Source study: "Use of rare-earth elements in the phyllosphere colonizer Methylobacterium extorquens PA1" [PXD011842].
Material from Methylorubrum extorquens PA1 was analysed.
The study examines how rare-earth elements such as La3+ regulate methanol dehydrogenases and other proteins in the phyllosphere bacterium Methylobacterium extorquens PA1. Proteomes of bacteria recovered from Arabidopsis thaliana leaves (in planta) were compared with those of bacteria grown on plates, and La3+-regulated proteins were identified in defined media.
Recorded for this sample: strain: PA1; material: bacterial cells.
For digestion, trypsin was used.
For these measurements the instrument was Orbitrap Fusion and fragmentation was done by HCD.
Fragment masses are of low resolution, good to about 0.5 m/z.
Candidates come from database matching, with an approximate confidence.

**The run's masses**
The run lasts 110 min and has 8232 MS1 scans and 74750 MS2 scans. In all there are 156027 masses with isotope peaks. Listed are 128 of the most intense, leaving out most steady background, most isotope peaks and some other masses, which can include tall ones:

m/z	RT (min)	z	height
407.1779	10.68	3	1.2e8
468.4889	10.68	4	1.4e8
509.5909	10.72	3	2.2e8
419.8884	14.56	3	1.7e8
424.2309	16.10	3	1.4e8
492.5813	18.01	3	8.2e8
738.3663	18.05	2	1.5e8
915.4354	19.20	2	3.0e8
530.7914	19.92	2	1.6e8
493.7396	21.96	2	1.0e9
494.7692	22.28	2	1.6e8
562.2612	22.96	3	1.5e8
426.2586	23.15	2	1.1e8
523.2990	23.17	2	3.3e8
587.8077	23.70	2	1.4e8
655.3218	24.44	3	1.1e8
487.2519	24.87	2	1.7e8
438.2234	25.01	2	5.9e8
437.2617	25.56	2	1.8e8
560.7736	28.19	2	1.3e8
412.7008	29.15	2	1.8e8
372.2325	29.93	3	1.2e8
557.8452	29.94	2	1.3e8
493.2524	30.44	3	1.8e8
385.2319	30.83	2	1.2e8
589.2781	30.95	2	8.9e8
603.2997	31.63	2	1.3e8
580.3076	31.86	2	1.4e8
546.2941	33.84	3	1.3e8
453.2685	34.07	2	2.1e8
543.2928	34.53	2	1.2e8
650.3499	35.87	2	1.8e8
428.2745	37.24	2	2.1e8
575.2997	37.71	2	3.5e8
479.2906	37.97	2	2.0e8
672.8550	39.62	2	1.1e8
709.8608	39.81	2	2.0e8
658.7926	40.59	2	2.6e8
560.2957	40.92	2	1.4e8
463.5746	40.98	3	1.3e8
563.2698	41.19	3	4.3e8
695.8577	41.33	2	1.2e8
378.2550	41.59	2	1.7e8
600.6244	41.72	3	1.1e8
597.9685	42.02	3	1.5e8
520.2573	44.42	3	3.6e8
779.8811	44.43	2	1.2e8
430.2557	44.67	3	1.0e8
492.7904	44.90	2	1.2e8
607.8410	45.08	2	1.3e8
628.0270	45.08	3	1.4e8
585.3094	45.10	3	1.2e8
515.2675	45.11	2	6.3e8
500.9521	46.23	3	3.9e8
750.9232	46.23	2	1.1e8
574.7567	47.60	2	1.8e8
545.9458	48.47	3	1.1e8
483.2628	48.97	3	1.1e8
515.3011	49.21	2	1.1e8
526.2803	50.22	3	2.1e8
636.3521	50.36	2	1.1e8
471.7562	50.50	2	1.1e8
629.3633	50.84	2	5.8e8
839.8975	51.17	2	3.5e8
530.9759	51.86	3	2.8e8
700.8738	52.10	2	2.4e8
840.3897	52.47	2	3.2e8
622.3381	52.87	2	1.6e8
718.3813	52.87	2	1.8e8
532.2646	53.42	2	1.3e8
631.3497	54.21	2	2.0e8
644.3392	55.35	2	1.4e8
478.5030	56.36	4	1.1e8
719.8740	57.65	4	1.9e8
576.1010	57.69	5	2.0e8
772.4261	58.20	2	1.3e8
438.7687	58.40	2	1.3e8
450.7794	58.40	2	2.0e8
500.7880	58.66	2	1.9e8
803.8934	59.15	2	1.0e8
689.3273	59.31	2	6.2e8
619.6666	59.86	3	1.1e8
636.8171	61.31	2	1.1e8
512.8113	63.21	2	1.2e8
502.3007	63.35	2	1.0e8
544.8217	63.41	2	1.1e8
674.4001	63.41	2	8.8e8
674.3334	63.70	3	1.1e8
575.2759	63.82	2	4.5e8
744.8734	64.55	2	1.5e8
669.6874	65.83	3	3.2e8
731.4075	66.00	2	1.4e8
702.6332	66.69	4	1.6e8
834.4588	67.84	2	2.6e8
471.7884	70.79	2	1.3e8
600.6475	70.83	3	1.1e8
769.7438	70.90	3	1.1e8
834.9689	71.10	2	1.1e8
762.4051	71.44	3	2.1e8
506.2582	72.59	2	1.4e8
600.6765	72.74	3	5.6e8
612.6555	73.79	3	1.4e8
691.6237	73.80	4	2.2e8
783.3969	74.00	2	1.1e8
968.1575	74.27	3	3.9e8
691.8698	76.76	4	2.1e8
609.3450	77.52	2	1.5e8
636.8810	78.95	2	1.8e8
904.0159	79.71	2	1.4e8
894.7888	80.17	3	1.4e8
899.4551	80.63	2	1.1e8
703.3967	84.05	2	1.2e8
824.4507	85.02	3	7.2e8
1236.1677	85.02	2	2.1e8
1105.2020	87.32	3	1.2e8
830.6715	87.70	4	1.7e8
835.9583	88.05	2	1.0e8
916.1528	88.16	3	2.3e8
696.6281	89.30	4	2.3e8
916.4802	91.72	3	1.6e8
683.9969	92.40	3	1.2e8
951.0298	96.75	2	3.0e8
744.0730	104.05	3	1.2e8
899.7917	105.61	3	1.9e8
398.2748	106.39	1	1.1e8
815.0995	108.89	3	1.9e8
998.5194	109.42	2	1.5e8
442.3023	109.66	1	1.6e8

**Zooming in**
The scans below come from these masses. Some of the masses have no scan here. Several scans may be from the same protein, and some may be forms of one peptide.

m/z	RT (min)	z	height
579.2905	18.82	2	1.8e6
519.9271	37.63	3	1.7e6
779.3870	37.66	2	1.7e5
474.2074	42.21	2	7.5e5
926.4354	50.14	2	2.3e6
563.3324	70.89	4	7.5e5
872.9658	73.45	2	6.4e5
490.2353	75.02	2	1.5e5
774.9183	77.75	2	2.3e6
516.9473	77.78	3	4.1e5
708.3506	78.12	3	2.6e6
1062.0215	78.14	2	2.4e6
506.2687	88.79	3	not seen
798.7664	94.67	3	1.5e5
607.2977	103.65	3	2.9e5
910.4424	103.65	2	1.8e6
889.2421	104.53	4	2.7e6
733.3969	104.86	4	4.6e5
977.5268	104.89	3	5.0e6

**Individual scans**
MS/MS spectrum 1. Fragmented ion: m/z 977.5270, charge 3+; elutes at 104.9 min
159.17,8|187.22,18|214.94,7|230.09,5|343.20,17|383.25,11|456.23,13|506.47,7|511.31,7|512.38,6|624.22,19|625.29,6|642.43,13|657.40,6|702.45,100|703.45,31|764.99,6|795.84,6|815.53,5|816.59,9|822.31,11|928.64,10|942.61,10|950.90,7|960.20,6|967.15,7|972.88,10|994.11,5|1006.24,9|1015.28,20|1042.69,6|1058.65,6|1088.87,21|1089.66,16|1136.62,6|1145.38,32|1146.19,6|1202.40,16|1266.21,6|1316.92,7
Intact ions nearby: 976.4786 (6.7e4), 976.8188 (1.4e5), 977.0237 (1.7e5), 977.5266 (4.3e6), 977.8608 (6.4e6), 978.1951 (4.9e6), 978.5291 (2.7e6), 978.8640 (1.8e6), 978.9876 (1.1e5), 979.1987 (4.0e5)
Ion assignments: 506.47 is y4 | 702.45 is y6 +PV | 815.53 is y7 +L | 928.64 is y8 +L | 1042.69 is y9 +N | 764.99 is y14++ | 822.31 is y15++ +N | 950.90 is y17++ +QE | 1015.28 is y18++ +E | 1088.87 is y19++ +F | 1145.38 is y20++ +I | 187.22 is b2 +SV | 642.43 is b6 | 1058.65 is b19++ | 1006.24 is y18-H2O++ | 383.25 is b4-H2O | 511.31 is b5-H2O | 624.22 is b6-H2O | 159.17 is a2 | 625.29 is b6-H2O 13C | 703.45 is y6 13C
Rank 1: SVLTQIIFEQENKAGDDNLLPVAFLR
Conf.: good, 90%
Alternatives: -
Protein: Polyhydroxyalkanoate synthesis repressor PhaR (phaR, A0A1S1P7K9, Methylorubrum extorquens)

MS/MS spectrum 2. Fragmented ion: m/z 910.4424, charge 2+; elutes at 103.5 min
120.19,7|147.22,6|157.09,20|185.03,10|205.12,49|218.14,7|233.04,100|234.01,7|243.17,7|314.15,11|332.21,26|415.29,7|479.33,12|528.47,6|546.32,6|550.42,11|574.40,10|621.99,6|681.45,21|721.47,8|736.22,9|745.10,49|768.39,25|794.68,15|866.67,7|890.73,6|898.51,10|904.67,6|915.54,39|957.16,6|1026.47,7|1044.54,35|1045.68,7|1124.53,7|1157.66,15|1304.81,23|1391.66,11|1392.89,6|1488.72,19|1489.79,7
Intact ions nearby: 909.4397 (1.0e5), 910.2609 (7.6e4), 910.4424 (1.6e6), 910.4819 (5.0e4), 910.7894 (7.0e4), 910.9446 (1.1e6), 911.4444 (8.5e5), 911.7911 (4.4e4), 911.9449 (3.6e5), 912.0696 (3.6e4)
Ion assignments: 147.22 is y1 +K | 218.14 is y2 +A | 479.33 is y4 +NF | 550.42 is y5 +A | 681.45 is y6 +M | 768.39 is y7 +S | 915.54 is y8 +F | 1044.54 is y9 +E | 1157.66 is y10 +L | 1304.81 is y11 +F | 1391.66 is y12 +S | 1488.72 is y13 +P | 745.10 is y13++ | 794.68 is y14++ +V | 233.04 is b2 +TM | 332.21 is b3 +V | 898.51 is y8-NH3 | 1026.47 is y9-H2O | 314.15 is b3-H2O | 205.12 is a2 | 120.19 is imm F | 1045.68 is y9 13C | 1489.79 is y13 13C
Rank 1: TMVPSFLEFSMANFAK
Conf.: firm, 99%
Alternatives: -
Protein: Polyhydroxyalkanoate synthesis repressor PhaR (phaR, A0A1S1P7K9, Methylorubrum extorquens)

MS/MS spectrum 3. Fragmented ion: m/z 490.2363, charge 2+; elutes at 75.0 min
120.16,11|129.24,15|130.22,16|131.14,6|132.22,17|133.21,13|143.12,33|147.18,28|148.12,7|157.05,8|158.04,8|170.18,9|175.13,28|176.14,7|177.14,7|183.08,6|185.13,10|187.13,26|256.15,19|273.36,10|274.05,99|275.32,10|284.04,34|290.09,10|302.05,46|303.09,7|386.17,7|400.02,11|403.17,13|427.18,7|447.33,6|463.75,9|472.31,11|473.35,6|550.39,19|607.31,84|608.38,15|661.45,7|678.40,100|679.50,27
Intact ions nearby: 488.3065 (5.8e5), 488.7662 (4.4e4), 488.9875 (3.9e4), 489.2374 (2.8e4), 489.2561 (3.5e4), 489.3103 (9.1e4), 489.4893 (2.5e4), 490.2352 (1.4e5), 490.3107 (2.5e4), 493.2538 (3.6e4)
Ion assignments: 175.13 is y1 +R | 290.09 is y2 +D | 403.17 is y3 +L | 550.39 is y4 +F | 607.31 is y5 +G | 678.40 is y6 +A | 302.05 is b2 +DW | 157.05 is y1-H2O | 386.17 is y3-NH3 | 661.45 is y6-NH3 | 284.04 is b2-H2O | 274.05 is a2 | 120.16 is imm F | 608.38 is y5 13C | 679.50 is y6 13C
Rank 1: DWAGFLDR
Conf.: firm, 99%
Alternatives: -
Protein: Glycosyltransferase 2-like domain-containing protein (TK0001_3659, A0A2N9ASD8, Methylorubrum extorquens)

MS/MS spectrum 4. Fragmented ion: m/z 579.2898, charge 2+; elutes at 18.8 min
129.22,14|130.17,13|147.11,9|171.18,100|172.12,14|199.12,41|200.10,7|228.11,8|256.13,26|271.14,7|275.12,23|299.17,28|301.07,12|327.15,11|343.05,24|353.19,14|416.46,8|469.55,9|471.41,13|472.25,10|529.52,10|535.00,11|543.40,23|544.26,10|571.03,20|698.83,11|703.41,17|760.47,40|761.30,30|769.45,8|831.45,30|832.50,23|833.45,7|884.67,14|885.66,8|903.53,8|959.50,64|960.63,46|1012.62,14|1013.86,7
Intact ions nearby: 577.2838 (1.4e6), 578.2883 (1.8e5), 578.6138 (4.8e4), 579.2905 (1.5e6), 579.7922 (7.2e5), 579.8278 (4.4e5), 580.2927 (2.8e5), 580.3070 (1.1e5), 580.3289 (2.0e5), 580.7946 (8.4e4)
Ion assignments: 543.40 is y5 | 703.41 is y6 +C[Carbamidomethyl] | 760.47 is y7 +G | 831.45 is y8 +A | 416.46 is y8++ | 959.50 is y10 +GA | 199.12 is b2 +VV | 256.13 is b3 +G | 327.15 is b4 +A | 471.41 is y10-H2O++ | 171.18 is a2 | 299.17 is a4 | 544.26 is y5 13C | 960.63 is y10 13C
Rank 1: VVGAAGC[Carbamidomethyl]AEPAR
Conf.: firm, 99%
Alternatives: -
Protein: Serine acetyltransferase (BK022_08645, A0A1S1P1W2, Methylorubrum extorquens)

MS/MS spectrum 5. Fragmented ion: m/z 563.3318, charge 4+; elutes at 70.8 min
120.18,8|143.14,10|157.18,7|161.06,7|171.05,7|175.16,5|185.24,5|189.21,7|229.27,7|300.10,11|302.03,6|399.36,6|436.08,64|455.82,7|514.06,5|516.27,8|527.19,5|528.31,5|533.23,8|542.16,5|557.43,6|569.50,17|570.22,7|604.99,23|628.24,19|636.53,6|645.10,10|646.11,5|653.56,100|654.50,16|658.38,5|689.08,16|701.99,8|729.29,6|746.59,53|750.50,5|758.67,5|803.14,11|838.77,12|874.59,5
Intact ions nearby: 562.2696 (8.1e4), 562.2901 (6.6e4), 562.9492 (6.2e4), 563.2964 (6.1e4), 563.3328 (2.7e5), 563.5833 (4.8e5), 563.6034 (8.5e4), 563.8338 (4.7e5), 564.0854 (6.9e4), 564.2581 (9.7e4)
Ion assignments: 175.16 is y1 +R | 399.36 is y7++ | 455.82 is y8++ +L | 569.50 is y10++ +VQ | 604.99 is y11++ +A | 653.56 is y12++ +P | 436.08 is y12+++ | 689.08 is y13++ +A | 746.59 is y14++ +D | 803.14 is y15++ +L | 838.77 is y16++ +A | 701.99 is y21+++ | 874.59 is b9 | 157.18 is y1-H2O | 628.24 is b7-H2O
Rank 1: FGSIGLALDAPAVQLVARPAKR
Conf.: firm, 99%
Alternatives: -
Protein: Beta-ribofuranosylaminobenzene 5'-phosphate synthase family (TK0001_4146, A0A2N9ATW8, Methylorubrum extorquens)

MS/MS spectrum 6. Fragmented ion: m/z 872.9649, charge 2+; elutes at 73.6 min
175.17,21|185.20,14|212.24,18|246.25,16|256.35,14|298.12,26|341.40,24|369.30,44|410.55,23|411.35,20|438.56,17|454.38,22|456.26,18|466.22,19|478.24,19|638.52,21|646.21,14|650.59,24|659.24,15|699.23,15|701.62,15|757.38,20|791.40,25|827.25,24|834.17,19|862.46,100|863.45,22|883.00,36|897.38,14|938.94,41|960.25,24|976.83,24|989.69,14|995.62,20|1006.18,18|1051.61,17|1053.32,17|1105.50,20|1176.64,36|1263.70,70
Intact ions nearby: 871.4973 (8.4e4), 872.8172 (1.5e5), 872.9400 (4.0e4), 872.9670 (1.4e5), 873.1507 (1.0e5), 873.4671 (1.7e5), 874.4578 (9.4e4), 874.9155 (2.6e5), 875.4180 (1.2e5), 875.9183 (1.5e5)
Ion assignments: 175.17 is y1 +R | 466.22 is y4 +AGY | 650.59 is y6 +AL | 862.46 is y8 +PD | 1105.50 is y10 +EN | 1176.64 is y11 +A | 1263.70 is y12 +S | 185.20 is b2 +AL | 298.12 is b3 +L | 454.38 is a5 | 863.45 is y8 13C
Rank 1: ALLLASAENPDALAGYR
Conf.: firm, 99%
Alternatives: -
Protein: TetR/AcrR family transcriptional regulator (KEC54_24275, A0AAX3WD89, Methylorubrum extorquens)

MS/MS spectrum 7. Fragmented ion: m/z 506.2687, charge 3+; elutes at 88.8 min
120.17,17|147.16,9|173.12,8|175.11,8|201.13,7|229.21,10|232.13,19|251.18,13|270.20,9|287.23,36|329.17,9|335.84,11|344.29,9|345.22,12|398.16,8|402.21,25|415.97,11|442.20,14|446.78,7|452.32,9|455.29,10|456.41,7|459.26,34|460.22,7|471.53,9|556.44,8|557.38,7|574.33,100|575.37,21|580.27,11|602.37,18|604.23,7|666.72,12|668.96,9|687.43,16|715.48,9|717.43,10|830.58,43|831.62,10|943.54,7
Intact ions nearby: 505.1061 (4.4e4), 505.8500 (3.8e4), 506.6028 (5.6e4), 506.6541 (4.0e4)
Ion assignments: 175.11 is y1 +R | 232.13 is y2 +G | 345.22 is y3 +L | 173.12 is y3++ | 459.26 is y5 +GG | 574.33 is y6 +N[Deamidated] | 687.43 is y7 +L | 344.29 is y7++ | 251.18 is b2 +LH | 398.16 is b3 +F | 455.29 is b4 +G | 602.37 is b5 +F | 715.48 is b6 +L | 830.58 is b7 +D | 415.97 is b7++ | 943.54 is b8 +L | 442.20 is y5-NH3 | 556.44 is y6-H2O | 120.17 is imm F | 460.22 is y5 13C | 575.37 is y6 13C | 831.62 is b7 13C
Rank 1: LHFGFLDLN[Deamidated]GGLGR
Conf.: firm, 98%
Alternatives: -
Protein: Beta-ribofuranosylaminobenzene 5'-phosphate synthase family (TK0001_4146, A0A2N9ATW8, Methylorubrum extorquens)

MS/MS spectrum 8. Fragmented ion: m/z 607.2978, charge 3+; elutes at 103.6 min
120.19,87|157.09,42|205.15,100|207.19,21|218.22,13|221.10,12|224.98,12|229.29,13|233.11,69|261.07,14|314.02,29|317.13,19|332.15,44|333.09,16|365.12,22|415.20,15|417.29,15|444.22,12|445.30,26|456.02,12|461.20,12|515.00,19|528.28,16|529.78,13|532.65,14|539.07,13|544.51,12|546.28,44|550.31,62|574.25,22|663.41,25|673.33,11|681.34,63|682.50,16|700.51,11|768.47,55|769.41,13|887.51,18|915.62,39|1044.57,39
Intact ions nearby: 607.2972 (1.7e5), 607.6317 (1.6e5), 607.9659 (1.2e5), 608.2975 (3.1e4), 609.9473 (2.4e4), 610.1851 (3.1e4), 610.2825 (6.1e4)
The same neutral mass as scan 2, at another charge and at about the same time. Shared peaks include that scan's b2, b3, y2, y5, y6, y7, y8 and y9.
Ion assignments: 218.22 is y2 +AK | 365.12 is y3 +F | 550.31 is y5 +AN | 681.34 is y6 +M | 768.47 is y7 +S | 915.62 is y8 +F | 1044.57 is y9 +E | 233.11 is b2 +TM | 332.15 is b3 +V | 663.41 is b6 +PSF | 461.20 is y4-H2O | 314.02 is b3-H2O | 887.51 is b8-H2O | 444.22 is b8-H2O++ | 205.15 is a2 | 120.19 is imm F | 682.50 is y6 13C | 769.41 is y7 13C
Rank 1: TMVPSFLEFSMANFAK
Conf.: firm, 99%
Alternatives: -
Protein: Polyhydroxyalkanoate synthesis repressor PhaR (phaR, A0A1S1P7K9, Methylorubrum extorquens)

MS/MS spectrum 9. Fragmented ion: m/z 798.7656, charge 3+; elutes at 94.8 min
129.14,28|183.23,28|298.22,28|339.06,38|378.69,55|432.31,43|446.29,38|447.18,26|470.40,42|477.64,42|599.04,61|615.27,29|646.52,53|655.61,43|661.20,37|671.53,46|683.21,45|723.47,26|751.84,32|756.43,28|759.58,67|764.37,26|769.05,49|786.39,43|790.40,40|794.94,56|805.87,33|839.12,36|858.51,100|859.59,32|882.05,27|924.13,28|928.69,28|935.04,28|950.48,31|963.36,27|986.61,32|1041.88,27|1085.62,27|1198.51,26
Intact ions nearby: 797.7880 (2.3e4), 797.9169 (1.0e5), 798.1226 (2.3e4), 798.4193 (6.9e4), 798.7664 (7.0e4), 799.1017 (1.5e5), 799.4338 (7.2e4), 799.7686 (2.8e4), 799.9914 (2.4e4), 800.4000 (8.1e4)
Ion assignments: 446.29 is y4 | 646.52 is y6 +AE | 759.58 is y7 +I | 858.51 is y8 +V | 1085.62 is y10 +QV | 1198.51 is y11 +L | 764.37 is y14++ +TID | 963.36 is y18++ | 339.06 is b4 | 470.40 is b5 +M | 683.21 is b7 +GR | 599.04 is b12++ | 655.61 is b13++ +L | 769.05 is b15++ +QV | 950.48 is b10-H2O | 859.59 is y8 13C
Rank 1: [Gln->pyro-Glu]-QGVAMGRPSTIDLQVVIAEGTLR
Conf.: good, 90%
Alternatives: -
Protein: PhzF family phenazine biosynthesis protein (KEC54_15050, A0AAX3W8X9, Methylorubrum extorquens)

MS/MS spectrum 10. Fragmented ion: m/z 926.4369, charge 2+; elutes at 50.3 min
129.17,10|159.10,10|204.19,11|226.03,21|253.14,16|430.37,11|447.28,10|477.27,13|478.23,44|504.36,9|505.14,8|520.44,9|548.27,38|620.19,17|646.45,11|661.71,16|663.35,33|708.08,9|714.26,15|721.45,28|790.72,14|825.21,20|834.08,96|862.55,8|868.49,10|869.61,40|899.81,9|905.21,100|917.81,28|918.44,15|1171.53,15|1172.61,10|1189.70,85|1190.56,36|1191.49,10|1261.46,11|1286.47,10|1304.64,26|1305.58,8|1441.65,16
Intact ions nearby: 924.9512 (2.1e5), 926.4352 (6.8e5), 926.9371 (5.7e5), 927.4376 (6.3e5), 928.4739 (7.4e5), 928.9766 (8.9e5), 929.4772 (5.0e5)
Ion assignments: none made
Rank 1: unassigned

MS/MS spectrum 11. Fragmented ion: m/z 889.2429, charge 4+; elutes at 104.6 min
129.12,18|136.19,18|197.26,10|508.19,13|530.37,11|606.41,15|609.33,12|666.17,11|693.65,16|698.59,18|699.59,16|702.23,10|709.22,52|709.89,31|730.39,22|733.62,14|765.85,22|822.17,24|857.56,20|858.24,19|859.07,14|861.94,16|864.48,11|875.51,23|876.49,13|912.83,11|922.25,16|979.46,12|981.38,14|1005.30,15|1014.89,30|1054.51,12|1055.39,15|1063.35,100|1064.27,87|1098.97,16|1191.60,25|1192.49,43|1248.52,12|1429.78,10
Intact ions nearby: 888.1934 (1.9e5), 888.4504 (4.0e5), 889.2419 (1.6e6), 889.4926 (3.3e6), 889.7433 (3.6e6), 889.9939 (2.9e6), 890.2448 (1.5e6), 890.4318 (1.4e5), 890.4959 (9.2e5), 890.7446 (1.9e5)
Ion assignments: 606.41 is y5 | 875.51 is y8 +PGD | 765.85 is y15++ | 822.17 is y16++ +L | 922.25 is y18++ +EA | 979.46 is y19++ +N | 1014.89 is y20++ +A | 1063.35 is y21++ +P | 709.22 is y21+++ | 1248.52 is y25++ | 698.59 is b6 | 530.37 is b9++ +PTY | 1429.78 is b13 | 857.56 is y17++ or y8-H2O | 1098.97 is y22++ or b21++ | 1191.60 is y24++ or b23++ | 136.19 is imm Y | 876.49 is y8 13C
Rank 1: FKLPVLPTYLGEAPANEALATALGLKPGDLGFNR
Conf.: good, 90%
Alternatives: -
Protein: PhzF family phenazine biosynthesis protein (KEC54_15050, A0AAX3W8X9, Methylorubrum extorquens)

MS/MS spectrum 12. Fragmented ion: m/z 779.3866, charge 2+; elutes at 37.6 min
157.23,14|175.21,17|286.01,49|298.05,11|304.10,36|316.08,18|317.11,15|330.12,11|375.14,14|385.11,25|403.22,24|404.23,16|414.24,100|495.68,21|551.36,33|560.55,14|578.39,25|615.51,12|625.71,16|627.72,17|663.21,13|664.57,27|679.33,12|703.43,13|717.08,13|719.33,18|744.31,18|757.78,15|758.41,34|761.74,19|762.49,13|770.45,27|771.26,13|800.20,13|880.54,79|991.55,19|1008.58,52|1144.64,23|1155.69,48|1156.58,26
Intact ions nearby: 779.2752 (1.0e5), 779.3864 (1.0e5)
Ion assignments: 414.24 is y4 | 551.36 is y5 +H | 664.57 is y6 +I | 880.54 is y8 +TD | 1008.58 is y9 +Q | 1155.69 is y10 +F | 578.39 is y10++ | 304.10 is b3 +SSE | 403.22 is b4 +V | 1144.64 is b10 | 991.55 is y9-NH3 | 157.23 is y1-H2O or b2-H2O | 175.21 is y1 or b2 | 762.49 is y7-NH3 or b7-NH3 | 770.45 is p-H2O++ | 1156.58 is y10 13C
Rank 1: SSEVFQTDIHPAAR
Conf.: firm, 99%
Alternatives: -
Protein: Serine acetyltransferase (BK022_08645, A0A1S1P1W2, Methylorubrum extorquens)

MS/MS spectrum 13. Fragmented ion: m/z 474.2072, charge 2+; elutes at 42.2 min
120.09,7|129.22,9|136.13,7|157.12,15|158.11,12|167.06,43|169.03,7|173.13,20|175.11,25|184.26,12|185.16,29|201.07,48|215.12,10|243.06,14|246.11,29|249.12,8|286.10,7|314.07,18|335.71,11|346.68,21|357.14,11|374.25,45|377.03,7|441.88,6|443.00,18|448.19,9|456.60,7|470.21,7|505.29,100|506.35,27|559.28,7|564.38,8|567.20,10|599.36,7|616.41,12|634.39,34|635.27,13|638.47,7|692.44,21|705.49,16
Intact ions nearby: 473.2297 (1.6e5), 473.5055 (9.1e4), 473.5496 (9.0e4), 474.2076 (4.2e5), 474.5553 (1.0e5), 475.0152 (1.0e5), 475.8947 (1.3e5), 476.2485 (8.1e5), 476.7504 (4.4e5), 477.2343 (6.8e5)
Ion assignments: 175.11 is y1 +R | 246.11 is y2 +A | 374.25 is y3 +Q | 505.29 is y4 +M | 634.39 is y5 +E | 243.06 is b2 +[Gln->pyro-Glu]-QM | 314.07 is b3 +A | 157.12 is y1-H2O | 357.14 is y3-NH3 | 215.12 is a2 | 286.10 is a3 | 506.35 is y4 13C | 635.27 is y5 13C
Rank 1: [Gln->pyro-Glu]-QMAEMQAR
Conf.: firm, 99%
Alternatives: -
Protein: Polyhydroxyalkanoate synthesis repressor PhaR (phaR, A0A1S1P7K9, Methylorubrum extorquens)

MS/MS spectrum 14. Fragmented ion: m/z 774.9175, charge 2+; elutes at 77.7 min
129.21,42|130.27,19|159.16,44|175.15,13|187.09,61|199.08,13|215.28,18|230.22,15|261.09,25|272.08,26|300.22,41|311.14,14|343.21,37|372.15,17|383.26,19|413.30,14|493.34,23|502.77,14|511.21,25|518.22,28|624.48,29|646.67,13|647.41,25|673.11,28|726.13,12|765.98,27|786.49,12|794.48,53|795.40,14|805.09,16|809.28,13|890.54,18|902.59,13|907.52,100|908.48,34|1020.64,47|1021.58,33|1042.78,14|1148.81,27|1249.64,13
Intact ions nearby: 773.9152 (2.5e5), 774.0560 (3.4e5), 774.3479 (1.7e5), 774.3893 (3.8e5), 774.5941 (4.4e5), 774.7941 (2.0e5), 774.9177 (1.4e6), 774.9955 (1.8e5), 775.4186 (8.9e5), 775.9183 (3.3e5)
Ion assignments: 261.09 is y2 +NK | 518.22 is y4 +QE | 647.41 is y5 +E | 794.48 is y6 +F | 907.52 is y7 +I | 1020.64 is y8 +I | 1148.81 is y9 +Q | 1249.64 is y10 +T | 187.09 is b2 +SV | 300.22 is b3 +L | 902.59 is b8 | 129.21 is y1-H2O | 372.15 is y3-H2O | 890.54 is y7-NH3 | 673.11 is y11-H2O++ | 383.26 is b4-H2O | 624.48 is b6-H2O | 159.16 is a2 | 511.21 is b5-H2O or y8++ | 765.98 is p-H2O++ | 795.40 is y6 13C | 908.48 is y7 13C | 1021.58 is y8 13C
Rank 1: SVLTQIIFEQENK
Conf.: firm, 99%
Alternatives: -
Protein: Polyhydroxyalkanoate synthesis repressor PhaR (phaR, A0A1S1P7K9, Methylorubrum extorquens)

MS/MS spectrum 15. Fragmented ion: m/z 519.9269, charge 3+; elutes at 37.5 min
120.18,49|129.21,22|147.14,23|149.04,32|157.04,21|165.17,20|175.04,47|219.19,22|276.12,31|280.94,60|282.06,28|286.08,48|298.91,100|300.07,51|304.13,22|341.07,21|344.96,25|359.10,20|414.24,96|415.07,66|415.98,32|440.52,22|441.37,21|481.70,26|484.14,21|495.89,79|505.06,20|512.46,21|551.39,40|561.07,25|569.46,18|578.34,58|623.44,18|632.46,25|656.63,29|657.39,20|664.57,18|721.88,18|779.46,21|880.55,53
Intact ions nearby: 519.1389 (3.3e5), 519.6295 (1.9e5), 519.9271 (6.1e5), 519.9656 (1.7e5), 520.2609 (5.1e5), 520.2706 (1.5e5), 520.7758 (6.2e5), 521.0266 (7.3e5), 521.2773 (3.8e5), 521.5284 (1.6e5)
The same neutral mass as scan 12, at another charge and at about the same time. The peaks in common include that scan's b3, y4, y5, y6, y8 and y10++.
Ion assignments: 414.24 is y4 | 551.39 is y5 +H | 664.57 is y6 +I | 880.55 is y8 +TD | 505.06 is y9++ +Q | 578.34 is y10++ +F | 304.13 is b3 +SSE | 656.63 is b12++ | 569.46 is y10-H2O++ | 286.08 is b3-H2O | 147.14 is a2 | 276.12 is a3 | 157.04 is b2-H2O or y1-H2O | 175.04 is y1 or b2 | 779.46 is y7 or b7 | 120.18 is imm F
Rank 1: SSEVFQTDIHPAAR
Conf.: firm, 99%
Alternatives: -
Protein: Serine acetyltransferase (BK022_08645, A0A1S1P1W2, Methylorubrum extorquens)

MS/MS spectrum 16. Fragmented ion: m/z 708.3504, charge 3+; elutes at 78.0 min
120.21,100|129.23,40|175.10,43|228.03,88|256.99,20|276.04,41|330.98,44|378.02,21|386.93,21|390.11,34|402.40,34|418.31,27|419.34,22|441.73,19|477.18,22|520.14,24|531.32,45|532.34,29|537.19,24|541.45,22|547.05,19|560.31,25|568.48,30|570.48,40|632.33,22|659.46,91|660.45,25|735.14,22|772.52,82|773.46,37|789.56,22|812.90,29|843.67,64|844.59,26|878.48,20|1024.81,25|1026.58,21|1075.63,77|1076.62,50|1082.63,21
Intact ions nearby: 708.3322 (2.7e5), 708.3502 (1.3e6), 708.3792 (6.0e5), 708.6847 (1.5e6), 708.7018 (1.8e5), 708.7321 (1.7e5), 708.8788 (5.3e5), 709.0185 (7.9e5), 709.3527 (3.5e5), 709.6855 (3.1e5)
Ion assignments: 402.40 is y3 +QVR | 531.32 is y4 +E | 659.46 is y5 +Q | 772.52 is y6 +L | 386.93 is y6++ | 843.67 is y7 +A | 418.31 is b4 | 1024.81 is b10 | 1082.63 is y9-NH3 | 541.45 is y9-H2O++ | 789.56 is b8-NH3 | 175.10 is y1 or a2 | 120.21 is imm F | 660.45 is y5 13C | 773.46 is y6 13C | 844.59 is y7 13C
Rank 1: MAQSFGPSAFQQALQEQVR
Conf.: firm, 99%
Alternatives: -
Protein: Polyhydroxyalkanoate synthesis repressor PhaR (phaR, A0A1S1P7K9, Methylorubrum extorquens)

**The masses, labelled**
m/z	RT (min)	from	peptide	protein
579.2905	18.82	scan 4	VVGAAGC[Carbamidomethyl]AEPAR	Serine acetyltransferase (A0A1S1P1W2)
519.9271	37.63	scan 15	SSEVFQTDIHPAAR	Serine acetyltransferase (A0A1S1P1W2)
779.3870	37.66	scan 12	SSEVFQTDIHPAAR	Serine acetyltransferase (A0A1S1P1W2)
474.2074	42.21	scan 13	[Gln->pyro-Glu]-QMAEMQAR	phaR
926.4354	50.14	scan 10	unassigned	-
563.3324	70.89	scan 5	FGSIGLALDAPAVQLVARPAKR	Beta-ribofuranosylaminobenzene 5'-phosphate synthase family (A0A2N9ATW8)
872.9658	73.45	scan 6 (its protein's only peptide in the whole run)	ALLLASAENPDALAGYR	TetR/AcrR family transcriptional regulator (A0AAX3WD89) (rests on one peptide)
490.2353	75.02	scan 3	DWAGFLDR	Glycosyltransferase 2-like domain-containing protein (A0A2N9ASD8)
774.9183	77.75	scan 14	SVLTQIIFEQENK	phaR
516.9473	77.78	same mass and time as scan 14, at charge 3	SVLTQIIFEQENK	phaR
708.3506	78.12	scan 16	MAQSFGPSAFQQALQEQVR	phaR
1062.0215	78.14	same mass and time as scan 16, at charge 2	MAQSFGPSAFQQALQEQVR	phaR
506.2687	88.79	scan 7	LHFGFLDLN[Deamidated]GGLGR	Beta-ribofuranosylaminobenzene 5'-phosphate synthase family (A0A2N9ATW8)
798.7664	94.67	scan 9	[Gln->pyro-Glu]-QGVAMGRPSTIDLQVVIAEGTLR	PhzF family phenazine biosynthesis protein (A0AAX3W8X9)
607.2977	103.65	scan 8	TMVPSFLEFSMANFAK	phaR
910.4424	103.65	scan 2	TMVPSFLEFSMANFAK	phaR
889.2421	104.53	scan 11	FKLPVLPTYLGEAPANEALATALGLKPGDLGFNR	PhzF family phenazine biosynthesis protein (A0AAX3W8X9)
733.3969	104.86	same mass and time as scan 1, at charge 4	SVLTQIIFEQENKAGDDNLLPVAFLR	phaR
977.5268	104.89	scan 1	SVLTQIIFEQENKAGDDNLLPVAFLR	phaR

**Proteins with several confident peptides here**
- Scans 1, 2, 8, 13, 14 and 16: 5 peptides of Polyhydroxyalkanoate synthesis repressor PhaR (phaR, A0A1S1P7K9, Methylorubrum extorquens). These scans cover residues 58-83, 95-110, 119-137 and 189-196 of its 203 residues.
- Scans 4, 12 and 15: 2 peptides of Serine acetyltransferase (BK022_08645, A0A1S1P1W2, Methylorubrum extorquens). These scans cover residues 150-163 and 257-268 of its 286 residues.
- Scans 5 and 7: 2 peptides of Beta-ribofuranosylaminobenzene 5'-phosphate synthase family (TK0001_4146, A0A2N9ATW8, Methylorubrum extorquens). These scans cover residues 143-156 and 158-179 of its 443 residues.
- Scans 9 and 11: 2 peptides of PhzF family phenazine biosynthesis protein (KEC54_15050, A0AAX3W8X9, Methylorubrum extorquens). These scans cover residues 131-164 and 268-290 of its 309 residues.